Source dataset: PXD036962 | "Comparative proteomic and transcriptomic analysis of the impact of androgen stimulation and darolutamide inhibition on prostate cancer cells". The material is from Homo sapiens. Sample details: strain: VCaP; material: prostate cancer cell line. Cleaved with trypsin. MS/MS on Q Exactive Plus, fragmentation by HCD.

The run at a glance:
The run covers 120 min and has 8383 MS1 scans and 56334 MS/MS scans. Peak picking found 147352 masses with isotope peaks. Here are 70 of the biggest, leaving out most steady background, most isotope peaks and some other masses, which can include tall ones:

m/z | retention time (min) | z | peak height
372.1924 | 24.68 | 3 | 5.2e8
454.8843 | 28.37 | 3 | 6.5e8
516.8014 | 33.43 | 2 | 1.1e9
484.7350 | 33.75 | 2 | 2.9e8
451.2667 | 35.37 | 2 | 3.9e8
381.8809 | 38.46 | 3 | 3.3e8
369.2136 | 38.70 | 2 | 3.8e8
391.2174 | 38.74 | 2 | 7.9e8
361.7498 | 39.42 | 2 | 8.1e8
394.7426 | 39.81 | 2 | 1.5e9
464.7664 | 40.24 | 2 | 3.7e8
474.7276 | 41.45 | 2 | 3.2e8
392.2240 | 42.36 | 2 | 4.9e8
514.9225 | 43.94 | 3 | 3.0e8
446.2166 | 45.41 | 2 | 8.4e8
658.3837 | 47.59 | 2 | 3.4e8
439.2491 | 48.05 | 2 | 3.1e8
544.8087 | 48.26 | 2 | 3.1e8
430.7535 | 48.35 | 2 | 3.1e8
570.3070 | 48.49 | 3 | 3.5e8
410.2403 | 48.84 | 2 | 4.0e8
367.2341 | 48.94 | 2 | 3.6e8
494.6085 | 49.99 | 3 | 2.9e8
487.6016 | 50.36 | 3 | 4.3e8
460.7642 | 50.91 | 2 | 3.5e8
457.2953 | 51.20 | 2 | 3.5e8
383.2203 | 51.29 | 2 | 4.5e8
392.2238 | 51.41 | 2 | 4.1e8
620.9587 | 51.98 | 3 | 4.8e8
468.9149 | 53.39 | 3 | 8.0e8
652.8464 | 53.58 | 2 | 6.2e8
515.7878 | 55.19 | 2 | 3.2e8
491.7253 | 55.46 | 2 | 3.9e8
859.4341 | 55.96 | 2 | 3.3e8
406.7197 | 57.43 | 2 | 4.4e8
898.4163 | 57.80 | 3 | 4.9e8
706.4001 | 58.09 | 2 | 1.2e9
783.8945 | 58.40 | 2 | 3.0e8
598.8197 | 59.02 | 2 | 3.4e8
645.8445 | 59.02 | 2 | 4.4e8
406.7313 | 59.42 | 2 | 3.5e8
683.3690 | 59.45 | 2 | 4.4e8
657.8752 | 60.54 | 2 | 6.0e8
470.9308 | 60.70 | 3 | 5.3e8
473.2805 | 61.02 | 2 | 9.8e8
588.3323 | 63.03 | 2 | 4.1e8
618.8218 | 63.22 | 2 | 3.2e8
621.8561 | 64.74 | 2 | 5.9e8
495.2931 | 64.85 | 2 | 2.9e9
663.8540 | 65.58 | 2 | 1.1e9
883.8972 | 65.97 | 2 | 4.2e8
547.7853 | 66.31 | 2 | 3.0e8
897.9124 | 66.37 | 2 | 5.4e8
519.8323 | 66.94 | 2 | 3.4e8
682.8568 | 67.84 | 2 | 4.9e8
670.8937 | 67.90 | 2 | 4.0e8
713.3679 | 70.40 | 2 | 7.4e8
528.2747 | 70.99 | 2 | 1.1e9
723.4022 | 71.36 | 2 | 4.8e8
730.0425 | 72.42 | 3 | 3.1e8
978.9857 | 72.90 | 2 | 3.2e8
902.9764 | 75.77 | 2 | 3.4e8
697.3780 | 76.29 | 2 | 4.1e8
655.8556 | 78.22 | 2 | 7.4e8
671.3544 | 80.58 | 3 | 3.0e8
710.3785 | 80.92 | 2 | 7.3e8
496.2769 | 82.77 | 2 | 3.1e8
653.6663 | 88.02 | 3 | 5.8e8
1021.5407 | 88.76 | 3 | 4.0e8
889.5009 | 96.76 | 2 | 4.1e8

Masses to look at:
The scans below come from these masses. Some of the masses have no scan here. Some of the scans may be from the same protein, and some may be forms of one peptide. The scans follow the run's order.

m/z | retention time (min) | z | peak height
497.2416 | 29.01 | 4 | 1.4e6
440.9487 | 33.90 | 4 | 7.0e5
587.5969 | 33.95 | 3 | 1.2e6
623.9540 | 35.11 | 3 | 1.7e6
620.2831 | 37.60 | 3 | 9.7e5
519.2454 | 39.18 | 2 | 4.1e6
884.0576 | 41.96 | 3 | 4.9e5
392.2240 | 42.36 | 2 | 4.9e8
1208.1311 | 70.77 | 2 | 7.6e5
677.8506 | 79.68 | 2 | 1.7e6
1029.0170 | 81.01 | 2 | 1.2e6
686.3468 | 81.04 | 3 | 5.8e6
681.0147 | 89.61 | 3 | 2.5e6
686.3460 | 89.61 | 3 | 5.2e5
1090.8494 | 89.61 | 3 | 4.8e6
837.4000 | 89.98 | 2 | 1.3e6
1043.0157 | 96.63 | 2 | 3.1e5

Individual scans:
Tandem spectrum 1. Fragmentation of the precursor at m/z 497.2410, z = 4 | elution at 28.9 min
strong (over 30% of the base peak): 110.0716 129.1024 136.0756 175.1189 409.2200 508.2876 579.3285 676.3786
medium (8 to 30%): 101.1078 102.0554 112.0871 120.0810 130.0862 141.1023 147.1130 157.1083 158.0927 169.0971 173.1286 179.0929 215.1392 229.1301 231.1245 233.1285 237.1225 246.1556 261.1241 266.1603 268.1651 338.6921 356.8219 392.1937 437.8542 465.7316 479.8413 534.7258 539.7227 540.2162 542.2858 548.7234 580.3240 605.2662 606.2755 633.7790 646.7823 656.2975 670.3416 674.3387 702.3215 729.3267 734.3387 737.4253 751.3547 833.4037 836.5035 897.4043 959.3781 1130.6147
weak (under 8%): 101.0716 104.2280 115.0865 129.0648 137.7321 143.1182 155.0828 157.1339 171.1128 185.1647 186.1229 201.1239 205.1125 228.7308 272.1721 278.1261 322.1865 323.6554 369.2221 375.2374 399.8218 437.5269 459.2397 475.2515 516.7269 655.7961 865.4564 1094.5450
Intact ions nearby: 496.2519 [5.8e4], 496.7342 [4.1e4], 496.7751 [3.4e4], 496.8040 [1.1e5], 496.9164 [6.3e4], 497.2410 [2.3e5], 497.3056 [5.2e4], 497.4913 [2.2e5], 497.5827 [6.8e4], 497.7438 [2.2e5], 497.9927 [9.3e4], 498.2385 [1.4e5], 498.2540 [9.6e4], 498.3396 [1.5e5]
Fragment matches: 175.1189 y1 +R; 246.1556 y2 +A; 409.2200 y3 +Y; 205.1125 y3²⁺; 508.2876 y4 +V; 579.3285 y5 +A; 676.3786 y6 +P; 338.6921 y6²⁺; 266.1603 b2 +KH; 959.3781 b8; 548.7234 b9²⁺ +H; 605.2662 b10²⁺ +L; 655.7961 b11²⁺ +T; 437.5269 b11³⁺; 157.1083 y1-H2O; 158.0927 y1-NH3; 229.1301 y2-NH3; 392.1937 y3-NH3; 539.7227 b9-H2O²⁺; 540.2162 b9-NH3²⁺; 646.7823 b11-H2O²⁺; 897.4043 b16-H2O²⁺; 101.1078 a1; 141.1023 int(PA-CO); 143.1182 int(AV-CO); 169.0971 int(PA); 171.1128 int(AV); 215.1392 int(LT); 268.1651 int(PAV); 110.0716 imm(H); 112.0871 imm(R-NH3); 136.0756 imm(Y); 656.2975 b11²⁺ isotope
Shortlist:
#1 KHNNC[+57.0215]M[+15.9949]ASHLTPAVYAR (99%)

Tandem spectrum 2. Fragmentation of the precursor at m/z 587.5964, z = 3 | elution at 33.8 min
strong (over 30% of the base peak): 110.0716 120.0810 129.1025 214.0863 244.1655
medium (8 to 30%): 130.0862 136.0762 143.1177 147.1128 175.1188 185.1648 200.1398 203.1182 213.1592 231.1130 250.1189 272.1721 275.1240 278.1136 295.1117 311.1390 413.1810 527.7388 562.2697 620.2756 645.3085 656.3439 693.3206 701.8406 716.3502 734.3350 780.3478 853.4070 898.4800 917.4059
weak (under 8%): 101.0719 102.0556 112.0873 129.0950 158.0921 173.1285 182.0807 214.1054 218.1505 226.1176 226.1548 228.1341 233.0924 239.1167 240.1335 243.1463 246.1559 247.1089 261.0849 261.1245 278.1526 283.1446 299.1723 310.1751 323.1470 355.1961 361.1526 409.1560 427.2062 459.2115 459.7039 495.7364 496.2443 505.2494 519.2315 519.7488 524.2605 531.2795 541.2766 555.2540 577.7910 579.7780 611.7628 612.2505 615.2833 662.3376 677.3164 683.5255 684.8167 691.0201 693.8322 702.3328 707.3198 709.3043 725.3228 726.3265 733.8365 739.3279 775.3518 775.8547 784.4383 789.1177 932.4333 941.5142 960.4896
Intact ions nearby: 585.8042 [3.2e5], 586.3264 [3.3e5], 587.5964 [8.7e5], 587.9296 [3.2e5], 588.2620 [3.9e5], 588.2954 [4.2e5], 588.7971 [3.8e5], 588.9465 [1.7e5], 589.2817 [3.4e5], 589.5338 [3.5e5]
Fragment matches: 175.1188 y1 +R; 562.2697 y4 +WNS; 709.3043 y5 +M[+15.9949]; 780.3478 y6 +A; 917.4059 y7 +H; 459.2115 y7²⁺; 527.7388 y8²⁺ +H; 620.2756 y10²⁺ +AN; 733.8365 y12²⁺ +NL; 295.1117 b2 +FM[+15.9949]; 409.1560 b3 +N; 707.3198 b6 +LAN; 158.0921 y1-NH3; 645.3085 y5-CH4SO; 716.3502 y6-CH4SO; 853.4070 y7-CH4SO; 427.2062 y7-CH4SO²⁺; 495.7364 y8-CH4SO²⁺; 519.2315 y8-NH3²⁺; 611.7628 y10-NH3²⁺; 701.8406 y12-CH4SO²⁺; 725.3228 y12-NH3²⁺; 231.1130 b2-CH4SO; 299.1723 int(NLA); 323.1470 int(ANH); 110.0716 imm(H); 112.0873 imm(R-NH3); 120.0810 imm(F); 734.3350 y12²⁺ isotope
Shortlist:
#1 FM[+15.9949]NLANHHAM[+15.9949]WNSR (99%)

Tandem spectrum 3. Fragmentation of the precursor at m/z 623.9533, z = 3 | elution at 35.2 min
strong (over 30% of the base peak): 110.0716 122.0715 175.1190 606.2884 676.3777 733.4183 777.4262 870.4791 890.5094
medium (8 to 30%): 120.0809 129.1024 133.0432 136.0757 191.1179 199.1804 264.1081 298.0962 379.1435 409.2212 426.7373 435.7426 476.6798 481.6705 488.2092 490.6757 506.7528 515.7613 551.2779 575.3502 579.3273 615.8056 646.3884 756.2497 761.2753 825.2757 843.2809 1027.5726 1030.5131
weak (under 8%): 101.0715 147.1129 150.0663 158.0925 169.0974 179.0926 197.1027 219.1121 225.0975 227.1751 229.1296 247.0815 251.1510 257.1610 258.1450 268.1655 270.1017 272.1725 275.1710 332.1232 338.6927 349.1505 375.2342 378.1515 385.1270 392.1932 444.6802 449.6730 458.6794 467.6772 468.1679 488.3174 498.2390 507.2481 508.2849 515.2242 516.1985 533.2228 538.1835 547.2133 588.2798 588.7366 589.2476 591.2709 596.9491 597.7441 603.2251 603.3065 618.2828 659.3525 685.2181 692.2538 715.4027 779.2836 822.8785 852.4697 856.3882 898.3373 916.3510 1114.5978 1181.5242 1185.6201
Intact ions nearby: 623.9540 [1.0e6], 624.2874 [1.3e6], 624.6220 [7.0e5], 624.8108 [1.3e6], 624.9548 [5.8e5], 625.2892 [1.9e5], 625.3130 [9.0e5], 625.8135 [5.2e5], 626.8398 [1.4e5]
Compared with scan 1, this peptide measures about 116.10 Da lighter. Shared peaks include scan 1's y1, y3, y4, y5, y6 and y6²⁺. Moved by the same mass, divided by the ion's charge: scan 1's b8 to 843.2809 (b7 here), b9²⁺ to 490.6757 (b8²⁺ here), b10²⁺ to 547.2133 (b9²⁺ here), b11²⁺ to 597.7441 (b10²⁺ here).
Fragment matches: 175.1190 y1 +R; 409.2212 y3 +YA; 508.2849 y4 +V; 579.3273 y5 +A; 676.3777 y6 +P; 338.6927 y6²⁺; 777.4262 y7 +T; 890.5094 y8 +L; 1027.5726 y9 +H; 1114.5978 y10 +S; 1185.6201 y11 +A; 685.2181 b5; 756.2497 b6 +A; 843.2809 b7 +S; 490.6757 b8²⁺ +H; 547.2133 b9²⁺ +L; 597.7441 b10²⁺ +T; 158.0925 y1-NH3; 229.1296 y2-NH3; 392.1932 y3-NH3; 659.3525 y6-NH3; 825.2757 b7-H2O; 481.6705 b8-H2O²⁺; 588.7366 b10-H2O²⁺; 618.2828 precursor-NH3³⁺; 268.1655 int(PAV); 110.0716 imm(H); 133.0432 imm(C(cam)); 136.0757 imm(Y)
Shortlist:
#1 [+27.9949]-HNNC[+57.0215]MASHLTPAVYAR (70%)
#2 anything else (30%)

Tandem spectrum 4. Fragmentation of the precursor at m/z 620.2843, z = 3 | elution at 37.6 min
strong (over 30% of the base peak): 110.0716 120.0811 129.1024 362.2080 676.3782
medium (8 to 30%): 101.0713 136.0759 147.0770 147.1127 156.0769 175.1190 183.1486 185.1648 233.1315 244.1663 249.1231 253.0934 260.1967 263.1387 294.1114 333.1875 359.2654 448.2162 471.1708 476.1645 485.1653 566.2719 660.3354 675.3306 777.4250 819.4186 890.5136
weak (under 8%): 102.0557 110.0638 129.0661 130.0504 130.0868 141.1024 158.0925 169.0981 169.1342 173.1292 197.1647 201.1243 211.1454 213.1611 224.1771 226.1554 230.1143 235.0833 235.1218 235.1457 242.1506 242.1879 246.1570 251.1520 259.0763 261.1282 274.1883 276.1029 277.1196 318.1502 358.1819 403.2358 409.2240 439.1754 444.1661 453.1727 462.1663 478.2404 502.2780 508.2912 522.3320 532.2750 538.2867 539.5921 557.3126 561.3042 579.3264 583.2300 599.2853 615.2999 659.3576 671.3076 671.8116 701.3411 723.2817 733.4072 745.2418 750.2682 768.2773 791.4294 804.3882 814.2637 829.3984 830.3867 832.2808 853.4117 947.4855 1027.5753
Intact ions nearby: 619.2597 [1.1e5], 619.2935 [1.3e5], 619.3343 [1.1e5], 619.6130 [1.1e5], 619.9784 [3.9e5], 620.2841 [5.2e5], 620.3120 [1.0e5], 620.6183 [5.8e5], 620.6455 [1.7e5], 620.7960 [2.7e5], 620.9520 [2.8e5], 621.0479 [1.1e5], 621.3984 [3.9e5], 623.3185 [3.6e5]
Relative to scan 1, this peptide measures about 127.10 Da lighter. The peaks in common include that scan's y1, y2, y3, y4, y5 and y6. Moved by the same mass, divided by the ion's charge: that scan's b8 to 832.2808 (b7 here), b9²⁺ to 485.1653 (b8²⁺ here).
Fragment matches: 175.1190 y1 +R; 246.1570 y2 +A; 409.2240 y3 +Y; 508.2912 y4 +V; 579.3264 y5 +A; 676.3782 y6 +P; 777.4250 y7 +T; 890.5136 y8 +L; 1027.5753 y9 +H; 253.0934 b2 +HN[+0.9840]; 745.2418 b6; 832.2808 b7 +S; 485.1653 b8²⁺ +H; 158.0925 y1-NH3; 659.3576 y6-NH3; 235.0833 b2-H2O; 768.2773 b7-CH4SO; 814.2637 b7-H2O; 476.1645 b8-H2O²⁺; 583.2300 b10-H2O²⁺; 110.0716 imm(H); 136.0759 imm(Y)
Shortlist:
#1 HN[+0.9840]NC[+57.0215]M[+15.9949]ASHLTPAVYAR (98%)

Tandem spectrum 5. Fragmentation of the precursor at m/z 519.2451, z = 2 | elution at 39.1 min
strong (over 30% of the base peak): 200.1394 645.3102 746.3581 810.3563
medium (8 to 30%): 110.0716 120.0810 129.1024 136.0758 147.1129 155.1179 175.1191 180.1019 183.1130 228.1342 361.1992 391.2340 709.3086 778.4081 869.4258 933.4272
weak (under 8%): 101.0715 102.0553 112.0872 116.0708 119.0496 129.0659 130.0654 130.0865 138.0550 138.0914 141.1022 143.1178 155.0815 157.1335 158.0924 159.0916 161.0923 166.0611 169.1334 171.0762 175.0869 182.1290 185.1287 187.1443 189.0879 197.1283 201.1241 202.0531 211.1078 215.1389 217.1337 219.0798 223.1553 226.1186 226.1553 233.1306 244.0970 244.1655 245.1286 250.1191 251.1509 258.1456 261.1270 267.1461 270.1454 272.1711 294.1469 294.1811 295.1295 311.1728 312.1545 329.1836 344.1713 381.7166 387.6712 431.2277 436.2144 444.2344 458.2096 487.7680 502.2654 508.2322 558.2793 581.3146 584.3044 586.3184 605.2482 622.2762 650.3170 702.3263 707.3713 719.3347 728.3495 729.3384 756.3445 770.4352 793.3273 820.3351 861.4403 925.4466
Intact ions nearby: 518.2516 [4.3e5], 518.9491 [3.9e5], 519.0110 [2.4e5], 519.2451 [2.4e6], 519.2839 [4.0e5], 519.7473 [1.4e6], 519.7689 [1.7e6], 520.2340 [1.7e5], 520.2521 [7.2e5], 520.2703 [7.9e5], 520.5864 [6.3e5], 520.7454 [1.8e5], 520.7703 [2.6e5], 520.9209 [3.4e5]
Fragment matches: 175.1191 y1 +R; 361.1992 y2 +W; 508.2322 y3 +M[+15.9949]; 622.2762 y4 +N; 709.3086 y5 +S; 810.3563 y6 +T; 228.1342 b2 +NL; 329.1836 b3 +T; 158.0924 y1-NH3; 344.1713 y2-NH3; 444.2344 y3-CH4SO; 558.2793 y4-CH4SO; 605.2482 y4-NH3; 645.3102 y5-CH4SO; 746.3581 y6-CH4SO; 793.3273 y6-NH3; 211.1078 b2-NH3; 311.1728 b3-H2O; 312.1545 b3-NH3; 200.1394 a2; 112.0872 imm(R-NH3); 159.0916 imm(W)
Shortlist:
#1 NLTSNM[+15.9949]WR (99%)

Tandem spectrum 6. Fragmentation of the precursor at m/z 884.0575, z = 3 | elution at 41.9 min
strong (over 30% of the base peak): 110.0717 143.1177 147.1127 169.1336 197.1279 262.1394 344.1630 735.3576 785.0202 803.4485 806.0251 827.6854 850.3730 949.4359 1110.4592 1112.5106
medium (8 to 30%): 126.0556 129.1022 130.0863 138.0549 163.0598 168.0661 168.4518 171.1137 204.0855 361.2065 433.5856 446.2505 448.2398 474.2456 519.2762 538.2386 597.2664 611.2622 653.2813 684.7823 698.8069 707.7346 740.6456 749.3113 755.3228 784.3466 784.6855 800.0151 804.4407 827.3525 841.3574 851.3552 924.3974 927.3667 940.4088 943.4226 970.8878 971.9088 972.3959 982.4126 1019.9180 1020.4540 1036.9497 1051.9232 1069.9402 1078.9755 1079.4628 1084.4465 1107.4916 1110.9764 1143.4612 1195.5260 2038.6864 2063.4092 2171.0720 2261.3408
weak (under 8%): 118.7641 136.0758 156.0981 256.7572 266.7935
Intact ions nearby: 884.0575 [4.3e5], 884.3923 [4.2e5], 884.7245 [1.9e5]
Fragment matches: 147.1127 y1 +K; 262.1394 y2 +D; 361.2065 y3 +V; 448.2398 y4 +S; 519.2762 y5 +A; 735.3576 y7 +SE; 850.3730 y8 +D; 949.4359 y9 +V; 1112.5106 y10 +Y; 698.8069 y12²⁺ +HM[+15.9949]; 971.9088 y17²⁺; 827.3525 y22³⁺; 171.1137 b2 +GI; 851.3552 b15²⁺; 129.1022 y1-H2O; 130.0863 y1-NH3; 143.1177 a2; 344.1630 int(PVM[+15.9949]); 110.0717 imm(H); 136.0758 imm(Y); 827.6854 y22³⁺ isotope
Shortlist:
#1 GIPVM[+15.9949]GHSEGIC[+57.0215]HM[+15.9949]YVDSEASVDK (99%)

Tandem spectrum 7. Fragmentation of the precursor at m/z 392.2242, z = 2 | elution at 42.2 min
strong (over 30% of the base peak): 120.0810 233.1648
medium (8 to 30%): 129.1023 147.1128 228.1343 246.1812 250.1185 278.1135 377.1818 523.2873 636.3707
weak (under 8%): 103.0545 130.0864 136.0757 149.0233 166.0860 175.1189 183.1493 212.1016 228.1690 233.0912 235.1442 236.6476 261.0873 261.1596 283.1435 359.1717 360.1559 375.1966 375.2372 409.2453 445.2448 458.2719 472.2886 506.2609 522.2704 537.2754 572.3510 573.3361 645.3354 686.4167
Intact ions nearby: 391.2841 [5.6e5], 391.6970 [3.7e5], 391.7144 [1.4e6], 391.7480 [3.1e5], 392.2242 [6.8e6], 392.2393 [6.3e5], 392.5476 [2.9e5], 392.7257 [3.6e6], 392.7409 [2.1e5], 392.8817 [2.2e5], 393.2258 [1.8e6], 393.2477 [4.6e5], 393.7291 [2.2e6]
Fragment matches: 147.1128 y1 +K; 261.1596 y2 +N; 523.2873 b6; 129.1023 y1-H2O; 130.0864 y1-NH3; 506.2609 b6-NH3
Shortlist:
#1 [-17.0265]-QALAVGNK (75%)
#2 anything else (25%)

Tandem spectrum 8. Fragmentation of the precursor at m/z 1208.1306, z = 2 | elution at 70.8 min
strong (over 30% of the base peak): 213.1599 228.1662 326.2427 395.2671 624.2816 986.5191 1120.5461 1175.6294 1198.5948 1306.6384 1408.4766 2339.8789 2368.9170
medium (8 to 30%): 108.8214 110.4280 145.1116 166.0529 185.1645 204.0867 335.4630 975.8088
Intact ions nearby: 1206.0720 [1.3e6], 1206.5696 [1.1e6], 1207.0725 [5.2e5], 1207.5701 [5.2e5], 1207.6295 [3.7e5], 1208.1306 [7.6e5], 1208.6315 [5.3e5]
Fragment matches: 986.5191 y8; 1198.5948 y10 +PD; 213.1599 b2 +VL; 326.2427 b3 +L; 185.1645 a2; 1175.6294 precursor-CH4SO²⁺
Shortlist:
#1 VLLIESLATM[+15.9949]EPDSRPELQEK picked at isotope +1 (60%)
#2 anything else (40%)

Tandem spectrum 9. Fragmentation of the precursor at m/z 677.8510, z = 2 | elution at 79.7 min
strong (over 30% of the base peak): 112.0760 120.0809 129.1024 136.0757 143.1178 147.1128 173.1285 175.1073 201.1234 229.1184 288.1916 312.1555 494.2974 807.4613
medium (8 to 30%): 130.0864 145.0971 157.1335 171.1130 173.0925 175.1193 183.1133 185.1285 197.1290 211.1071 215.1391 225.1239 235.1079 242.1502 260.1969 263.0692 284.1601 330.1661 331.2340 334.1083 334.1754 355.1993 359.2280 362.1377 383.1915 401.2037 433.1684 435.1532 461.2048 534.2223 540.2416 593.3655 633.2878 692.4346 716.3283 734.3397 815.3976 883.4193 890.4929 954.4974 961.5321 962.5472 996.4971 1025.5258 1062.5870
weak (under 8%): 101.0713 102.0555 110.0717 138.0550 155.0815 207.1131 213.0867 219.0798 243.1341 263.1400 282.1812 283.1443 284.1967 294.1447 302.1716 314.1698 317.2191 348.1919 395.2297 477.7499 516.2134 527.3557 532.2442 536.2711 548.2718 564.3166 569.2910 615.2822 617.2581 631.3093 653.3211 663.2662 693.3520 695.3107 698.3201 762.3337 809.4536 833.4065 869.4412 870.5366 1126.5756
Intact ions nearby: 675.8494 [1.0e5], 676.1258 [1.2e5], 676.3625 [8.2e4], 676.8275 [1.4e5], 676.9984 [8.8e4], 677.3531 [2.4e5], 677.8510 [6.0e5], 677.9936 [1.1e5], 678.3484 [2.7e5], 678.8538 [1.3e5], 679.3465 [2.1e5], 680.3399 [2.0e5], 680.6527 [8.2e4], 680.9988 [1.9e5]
Fragment matches: 147.1128 y1 +K; 260.1969 y2 +L; 331.2340 y3 +A; 494.2974 y4 +Y; 593.3655 y5 +V; 692.4346 y6 +V; 807.4613 y7 +D; 954.4974 y8 +M[+15.9949]; 477.7499 y8²⁺; 1025.5258 y9 +A; 1126.5756 y10 +T; 229.1184 b2 +[+27.9949]-TV; 330.1661 b3 +T; 401.2037 b4 +A; 663.2662 b6 +M[+15.9949]D; 762.3337 b7 +V; 129.1024 y1-H2O; 130.0864 y1-NH3; 395.2297 y7-H2O²⁺; 890.4929 y8-CH4SO; 961.5321 y9-CH4SO; 1062.5870 y10-CH4SO; 211.1071 b2-H2O; 312.1555 b3-H2O; 383.1915 b4-H2O; 102.0555 a1; 201.1234 a2; 302.1716 a3; 734.3397 a7; 314.1698 int(DVV); 334.1083 int(AM[+15.9949]D); 334.1754 int(VYA); 348.1919 int(YAL); 362.1377 int(M[+15.9949]DV); 435.1532 int(TAM[+15.9949]D); 461.2048 int(M[+15.9949]DVV); 136.0757 imm(Y)
Shortlist:
#1 [+27.9949]-TVTAM[+15.9949]DVVYALK (85%)
#2 anything else (15%)

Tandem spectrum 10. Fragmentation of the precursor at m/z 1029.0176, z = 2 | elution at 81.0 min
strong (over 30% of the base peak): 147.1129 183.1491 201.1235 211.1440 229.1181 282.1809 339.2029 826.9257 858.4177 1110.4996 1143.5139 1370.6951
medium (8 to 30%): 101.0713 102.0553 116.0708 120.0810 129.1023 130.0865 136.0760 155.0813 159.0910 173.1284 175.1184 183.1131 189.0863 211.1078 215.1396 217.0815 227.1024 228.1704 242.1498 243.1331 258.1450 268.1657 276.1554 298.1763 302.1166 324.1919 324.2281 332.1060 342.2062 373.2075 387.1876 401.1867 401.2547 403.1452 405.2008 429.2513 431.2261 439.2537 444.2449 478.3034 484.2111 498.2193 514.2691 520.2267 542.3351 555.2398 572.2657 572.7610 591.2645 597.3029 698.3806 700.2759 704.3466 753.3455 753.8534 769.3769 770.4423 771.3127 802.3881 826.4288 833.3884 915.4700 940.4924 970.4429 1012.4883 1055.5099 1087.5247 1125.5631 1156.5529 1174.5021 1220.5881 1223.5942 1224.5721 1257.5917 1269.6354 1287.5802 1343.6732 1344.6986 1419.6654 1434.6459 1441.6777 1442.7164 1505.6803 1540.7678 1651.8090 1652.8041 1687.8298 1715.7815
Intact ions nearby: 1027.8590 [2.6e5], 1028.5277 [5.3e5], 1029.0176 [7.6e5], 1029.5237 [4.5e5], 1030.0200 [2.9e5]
Fragment matches: 147.1129 y1 +K; 276.1554 y2 +E; 405.2008 y3 +E; 520.2267 y4 +D; 591.2645 y5 +A; 704.3466 y6 +I; 833.3884 y7 +E; 970.4429 y8 +H; 1174.5021 y10 +GM[+15.9949]; 1287.5802 y11 +L; 1434.6459 y12 +F; 1505.6803 y13 +A; 753.3455 y13²⁺; 858.4177 y15²⁺ +PL; 229.1181 b2 +EV; 342.2062 b3 +L; 439.2537 b4 +P; 770.4423 b7 +LAF; 1652.8041 b15; 826.9257 b15²⁺; 129.1023 y1-H2O; 130.0865 y1-NH3; 258.1450 y2-H2O; 387.1876 y3-H2O; 1110.4996 y10-CH4SO; 1223.5942 y11-CH4SO; 211.1078 b2-H2O; 324.1919 b3-H2O; 102.0553 a1; 201.1235 a2; 282.1809 int(PLA); 324.2281 int(LPL); 429.2513 int(PLAF); 542.3351 int(PLAFL); 120.0810 imm(F); 753.8534 y13²⁺ isotope
Shortlist:
#1 EVLPLAFLGM[+15.9949]HEIADEEK (99%)

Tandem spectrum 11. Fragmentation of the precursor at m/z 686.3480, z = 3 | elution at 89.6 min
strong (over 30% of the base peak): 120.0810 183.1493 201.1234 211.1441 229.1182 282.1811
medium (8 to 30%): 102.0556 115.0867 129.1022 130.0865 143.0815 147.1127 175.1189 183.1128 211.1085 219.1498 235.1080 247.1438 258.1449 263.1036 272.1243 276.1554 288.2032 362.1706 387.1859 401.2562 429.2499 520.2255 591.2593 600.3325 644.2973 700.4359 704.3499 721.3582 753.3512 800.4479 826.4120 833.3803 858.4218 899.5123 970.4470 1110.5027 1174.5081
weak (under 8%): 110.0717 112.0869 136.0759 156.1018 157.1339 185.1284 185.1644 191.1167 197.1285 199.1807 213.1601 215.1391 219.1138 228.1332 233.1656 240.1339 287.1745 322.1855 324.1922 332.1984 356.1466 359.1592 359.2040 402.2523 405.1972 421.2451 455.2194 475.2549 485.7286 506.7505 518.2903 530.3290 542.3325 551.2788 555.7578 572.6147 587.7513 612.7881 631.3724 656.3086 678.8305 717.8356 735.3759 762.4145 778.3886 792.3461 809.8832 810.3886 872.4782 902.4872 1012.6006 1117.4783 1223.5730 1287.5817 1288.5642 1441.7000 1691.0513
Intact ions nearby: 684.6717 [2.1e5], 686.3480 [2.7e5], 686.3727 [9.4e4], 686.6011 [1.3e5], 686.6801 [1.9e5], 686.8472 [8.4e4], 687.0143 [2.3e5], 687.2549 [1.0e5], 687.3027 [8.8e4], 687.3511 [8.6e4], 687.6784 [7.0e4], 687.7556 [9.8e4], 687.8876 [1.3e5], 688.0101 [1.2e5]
The same neutral mass as scan 10, in a different charge state, but 9 min later. The peaks in common include scan 10's y5, y6, y7, y8, y10, y11, y13²⁺ and y15²⁺.
Fragment matches: 147.1127 y1 +K; 276.1554 y2 +E; 405.1972 y3 +E; 520.2255 y4 +D; 591.2593 y5 +A; 704.3499 y6 +I; 833.3803 y7 +E; 970.4470 y8 +H; 485.7286 y8²⁺; 1117.4783 y9 +M[+15.9949]; 1174.5081 y10 +G; 587.7513 y10²⁺; 1287.5817 y11 +L; 644.2973 y11²⁺; 717.8356 y12²⁺ +F; 753.3512 y13²⁺ +A; 809.8832 y14²⁺ +L; 858.4218 y15²⁺ +P; 572.6147 y15³⁺; 229.1182 b2 +EV; 129.1022 y1-H2O; 130.0865 y1-NH3; 258.1449 y2-H2O; 387.1859 y3-H2O; 1110.5027 y10-CH4SO; 555.7578 y10-CH4SO²⁺; 1441.7000 y13-CH4SO; 211.1085 b2-H2O; 324.1922 b3-H2O; 421.2451 b4-H2O; 102.0556 a1; 201.1234 a2; 157.1339 int(LA-CO); 183.1493 int(LP-CO); 185.1284 int(LA); 185.1644 int(VL-CO); 191.1167 int(AF-CO); 211.1441 int(LP); 213.1601 int(VL); 219.1138 int(AF); 282.1811 int(PLA); 332.1984 int(LAF); 429.2499 int(PLAF); 542.3325 int(PLAFL); 110.0717 imm(H); 120.0810 imm(F); 810.3886 y14²⁺ isotope
Shortlist:
#1 EVLPLAFLGM[+15.9949]HEIADEEK (99%)

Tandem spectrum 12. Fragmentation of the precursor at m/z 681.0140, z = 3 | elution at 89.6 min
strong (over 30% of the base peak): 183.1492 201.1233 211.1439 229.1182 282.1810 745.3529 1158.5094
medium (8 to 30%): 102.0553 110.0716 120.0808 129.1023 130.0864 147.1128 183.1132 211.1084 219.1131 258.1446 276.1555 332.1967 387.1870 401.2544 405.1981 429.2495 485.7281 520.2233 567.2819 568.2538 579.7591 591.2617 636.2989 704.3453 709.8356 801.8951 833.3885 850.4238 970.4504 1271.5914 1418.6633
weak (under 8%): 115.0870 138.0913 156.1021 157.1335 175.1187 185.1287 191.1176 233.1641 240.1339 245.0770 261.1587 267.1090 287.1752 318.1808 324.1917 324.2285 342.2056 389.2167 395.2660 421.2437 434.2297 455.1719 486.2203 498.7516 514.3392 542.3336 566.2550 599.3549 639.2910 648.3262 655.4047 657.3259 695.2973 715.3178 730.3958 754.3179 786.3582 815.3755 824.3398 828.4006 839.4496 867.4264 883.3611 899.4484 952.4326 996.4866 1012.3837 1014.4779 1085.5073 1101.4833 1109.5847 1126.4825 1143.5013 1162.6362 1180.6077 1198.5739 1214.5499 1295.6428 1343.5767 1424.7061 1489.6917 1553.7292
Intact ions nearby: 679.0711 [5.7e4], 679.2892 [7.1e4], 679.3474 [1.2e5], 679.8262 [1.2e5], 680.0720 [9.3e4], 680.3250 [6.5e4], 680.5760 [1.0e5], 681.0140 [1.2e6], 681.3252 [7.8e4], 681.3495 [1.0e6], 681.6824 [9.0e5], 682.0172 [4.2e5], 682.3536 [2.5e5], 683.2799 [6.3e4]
Against scan 10, this peptide measures about 16.00 Da lighter. The peaks in common include that scan's y1, y2, y3, y4, y5, y6, y7 and y8. Shifted by that mass, divided by the ion's charge: scan 10's y10 to 1158.5094, y11 to 1271.5914, y12 to 1418.6633, y13 to 1489.6917, y13²⁺ to 745.3529.
Fragment matches: 147.1128 y1 +K; 276.1555 y2 +E; 405.1981 y3 +E; 520.2233 y4 +D; 591.2617 y5 +A; 704.3453 y6 +I; 833.3885 y7 +E; 970.4504 y8 +H; 485.7281 y8²⁺; 1101.4833 y9 +M; 1158.5094 y10 +G; 579.7591 y10²⁺; 1271.5914 y11 +L; 636.2989 y11²⁺; 1418.6633 y12 +F; 709.8356 y12²⁺; 1489.6917 y13 +A; 745.3529 y13²⁺; 801.8951 y14²⁺ +L; 850.4238 y15²⁺ +P; 567.2819 y15³⁺; 229.1182 b2 +EV; 342.2056 b3 +L; 129.1023 y1-H2O; 130.0864 y1-NH3; 258.1446 y2-H2O; 387.1870 y3-H2O; 815.3755 y7-H2O; 952.4326 y8-H2O; 211.1084 b2-H2O; 324.1917 b3-H2O; 421.2437 b4-H2O; 102.0553 a1; 201.1233 a2; 157.1335 int(LA-CO); 183.1492 int(LP-CO); 185.1287 int(LA); 191.1176 int(AF-CO); 211.1439 int(LP); 219.1131 int(AF); 233.1641 int(FL-CO); 245.0770 int(DE); 261.1587 int(FL); 267.1090 int(HE); 282.1810 int(PLA); 318.1808 int(FLG); 324.2285 int(LPL); 332.1967 int(LAF); 389.2167 int(AFLG); 395.2660 int(LPLA); 429.2495 int(PLAF); 455.1719 int(GMHE); 542.3336 int(PLAFL); 599.3549 int(PLAFLG); 110.0716 imm(H); 120.0808 imm(F)
Shortlist:
#1 EVLPLAFLGMHEIADEEK (99%)

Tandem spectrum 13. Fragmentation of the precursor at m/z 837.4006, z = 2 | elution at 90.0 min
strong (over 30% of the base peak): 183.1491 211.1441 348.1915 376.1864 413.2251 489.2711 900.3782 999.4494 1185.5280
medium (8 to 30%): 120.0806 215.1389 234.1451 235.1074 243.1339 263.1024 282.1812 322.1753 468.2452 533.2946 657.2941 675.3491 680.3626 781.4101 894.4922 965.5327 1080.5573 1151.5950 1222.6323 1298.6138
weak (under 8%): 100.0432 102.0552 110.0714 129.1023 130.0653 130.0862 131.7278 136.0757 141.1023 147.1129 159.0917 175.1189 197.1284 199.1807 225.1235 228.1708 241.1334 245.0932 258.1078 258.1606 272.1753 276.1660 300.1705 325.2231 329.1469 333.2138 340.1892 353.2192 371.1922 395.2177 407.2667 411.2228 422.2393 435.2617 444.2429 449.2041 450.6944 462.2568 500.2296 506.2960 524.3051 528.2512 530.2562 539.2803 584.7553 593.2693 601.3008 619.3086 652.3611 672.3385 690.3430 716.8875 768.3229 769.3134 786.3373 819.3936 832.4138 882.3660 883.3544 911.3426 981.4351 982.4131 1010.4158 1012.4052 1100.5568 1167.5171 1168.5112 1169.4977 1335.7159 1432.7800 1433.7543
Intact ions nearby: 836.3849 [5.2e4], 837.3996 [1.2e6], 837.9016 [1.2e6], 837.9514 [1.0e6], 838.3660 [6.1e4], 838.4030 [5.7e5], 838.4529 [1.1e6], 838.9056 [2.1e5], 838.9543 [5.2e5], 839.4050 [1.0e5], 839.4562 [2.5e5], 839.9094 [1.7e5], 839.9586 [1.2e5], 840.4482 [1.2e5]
Fragment matches: 175.1189 y1 +R; 276.1660 y2 +T; 413.2251 y3 +H; 528.2512 y4 +D; 657.2941 y5 +E; 786.3373 y6 +E; 900.3782 y7 +N; 450.6944 y7²⁺; 999.4494 y8 +V; 500.2296 y8²⁺; 1185.5280 y9 +W; 593.2693 y9²⁺; 1298.6138 y10 +I; 263.1024 b2 +[+27.9949]-SF; 376.1864 b3 +L; 489.2711 b4 +I; 675.3491 b5 +W; 395.2177 y3-H2O; 768.3229 y6-H2O; 769.3134 y6-NH3; 882.3660 y7-H2O; 883.3544 y7-NH3; 981.4351 y8-H2O; 982.4131 y8-NH3; 1167.5171 y9-H2O; 1168.5112 y9-NH3; 584.7553 y9-NH3²⁺; 245.0932 b2-H2O; 235.1074 a2; 348.1915 a3; 272.1753 int(IW-CO); 300.1705 int(IW); 102.0552 imm(E); 110.0714 imm(H); 120.0806 imm(F); 159.0917 imm(W)
Shortlist:
#1 [+27.9949]-SFLIWVNEEDHTR (85%)
#2 anything else (15%)

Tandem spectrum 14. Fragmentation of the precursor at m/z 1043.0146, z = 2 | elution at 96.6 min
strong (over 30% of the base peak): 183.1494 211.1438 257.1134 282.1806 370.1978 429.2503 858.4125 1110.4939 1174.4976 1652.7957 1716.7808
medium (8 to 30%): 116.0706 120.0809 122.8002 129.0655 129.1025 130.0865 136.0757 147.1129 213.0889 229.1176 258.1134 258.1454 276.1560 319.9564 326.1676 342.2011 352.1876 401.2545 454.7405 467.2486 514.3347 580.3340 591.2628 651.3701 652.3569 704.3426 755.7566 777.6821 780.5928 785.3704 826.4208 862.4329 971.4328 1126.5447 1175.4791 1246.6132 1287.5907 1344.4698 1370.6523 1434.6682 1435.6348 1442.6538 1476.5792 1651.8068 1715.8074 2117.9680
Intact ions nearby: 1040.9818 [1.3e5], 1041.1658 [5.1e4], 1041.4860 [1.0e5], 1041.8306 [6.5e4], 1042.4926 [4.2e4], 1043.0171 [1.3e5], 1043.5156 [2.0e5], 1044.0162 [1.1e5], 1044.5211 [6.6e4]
Relative to scan 11, the neutral mass is about 27.99 Da heavier. Shared peaks include scan 11's y1, y2, y5, y6, y10, y11 and y15²⁺. Moved by the same mass: that scan's b2 to 257.1134.
Fragment matches: 147.1129 y1 +K; 276.1560 y2 +E; 591.2628 y5 +ADE; 704.3426 y6 +I; 1174.4976 y10; 1287.5907 y11 +L; 1434.6682 y12 +F; 858.4125 y15²⁺ +PLA; 257.1134 b2 +[+27.9949]-EV; 370.1978 b3 +L; 467.2486 b4 +P; 580.3340 b5 +L; 651.3701 b6 +A; 129.1025 y1-H2O; 130.0865 y1-NH3; 258.1454 y2-H2O; 1370.6523 y12-CH4SO; 826.4208 y15-CH4SO²⁺; 352.1876 b3-H2O; 229.1176 a2; 342.2011 a3; 183.1494 int(LP-CO); 211.1438 int(LP); 282.1806 int(PLA); 429.2503 int(PLAF); 120.0809 imm(F)
Shortlist:
#1 [+27.9949]-EVLPLAFLGM[+15.9949]HEIADEEK (90%)

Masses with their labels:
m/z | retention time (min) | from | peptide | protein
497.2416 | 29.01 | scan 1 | KHNNC[+57.0215]M[+15.9949]ASHLTPAVYAR | CKMT1A
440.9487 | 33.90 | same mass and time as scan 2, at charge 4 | FM[+15.9949]NLANHHAM[+15.9949]WNSR | ECPAS
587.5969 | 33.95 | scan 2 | FM[+15.9949]NLANHHAM[+15.9949]WNSR | ECPAS
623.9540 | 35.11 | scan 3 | [+27.9949]-HNNC[+57.0215]MASHLTPAVYAR (uncertain) | CKMT1A, if the peptide is right
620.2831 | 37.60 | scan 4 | HN[+0.9840]NC[+57.0215]M[+15.9949]ASHLTPAVYAR | CKMT1A
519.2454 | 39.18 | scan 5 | NLTSNM[+15.9949]WR | ECPAS
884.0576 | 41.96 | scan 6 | GIPVM[+15.9949]GHSEGIC[+57.0215]HM[+15.9949]YVDSEASVDK | ALDH18A1
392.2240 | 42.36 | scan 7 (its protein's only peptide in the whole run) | [-17.0265]-QALAVGNK (uncertain) | KNL1, if the peptide is right (rests on one peptide)
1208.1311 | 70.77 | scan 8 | VLLIESLATM[+15.9949]EPDSRPELQEK picked at isotope +1 (uncertain) | ECPAS, if the peptide is right
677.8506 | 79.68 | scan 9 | [+27.9949]-TVTAM[+15.9949]DVVYALK | H4C1
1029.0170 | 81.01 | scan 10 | EVLPLAFLGM[+15.9949]HEIADEEK | ECPAS
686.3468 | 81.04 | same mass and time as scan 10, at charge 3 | EVLPLAFLGM[+15.9949]HEIADEEK | ECPAS
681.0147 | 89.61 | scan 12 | EVLPLAFLGMHEIADEEK | ECPAS
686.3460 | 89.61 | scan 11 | EVLPLAFLGM[+15.9949]HEIADEEK | ECPAS
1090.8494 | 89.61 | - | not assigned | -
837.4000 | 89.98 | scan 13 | [+27.9949]-SFLIWVNEEDHTR | CKMT1A
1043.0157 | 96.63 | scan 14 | [+27.9949]-EVLPLAFLGM[+15.9949]HEIADEEK | ECPAS

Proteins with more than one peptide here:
- Scans 1, 4 and 13: 3 peptides of Creatine kinase U-type, mitochondrial (CKMT1A, P12532). These scans cover residues 58-74 and 257-269 of its 417 residues. Scan 3 may belong here too.
- Scans 2, 5, 10, 11, 12 and 14: 3 peptides of Proteasome adapter and scaffold protein ECM29 (ECPAS, Q5VYK3). These scans cover residues 1085-1098, 1170-1177 and 1480-1497 of its 1845 residues. Scan 8 may belong here too.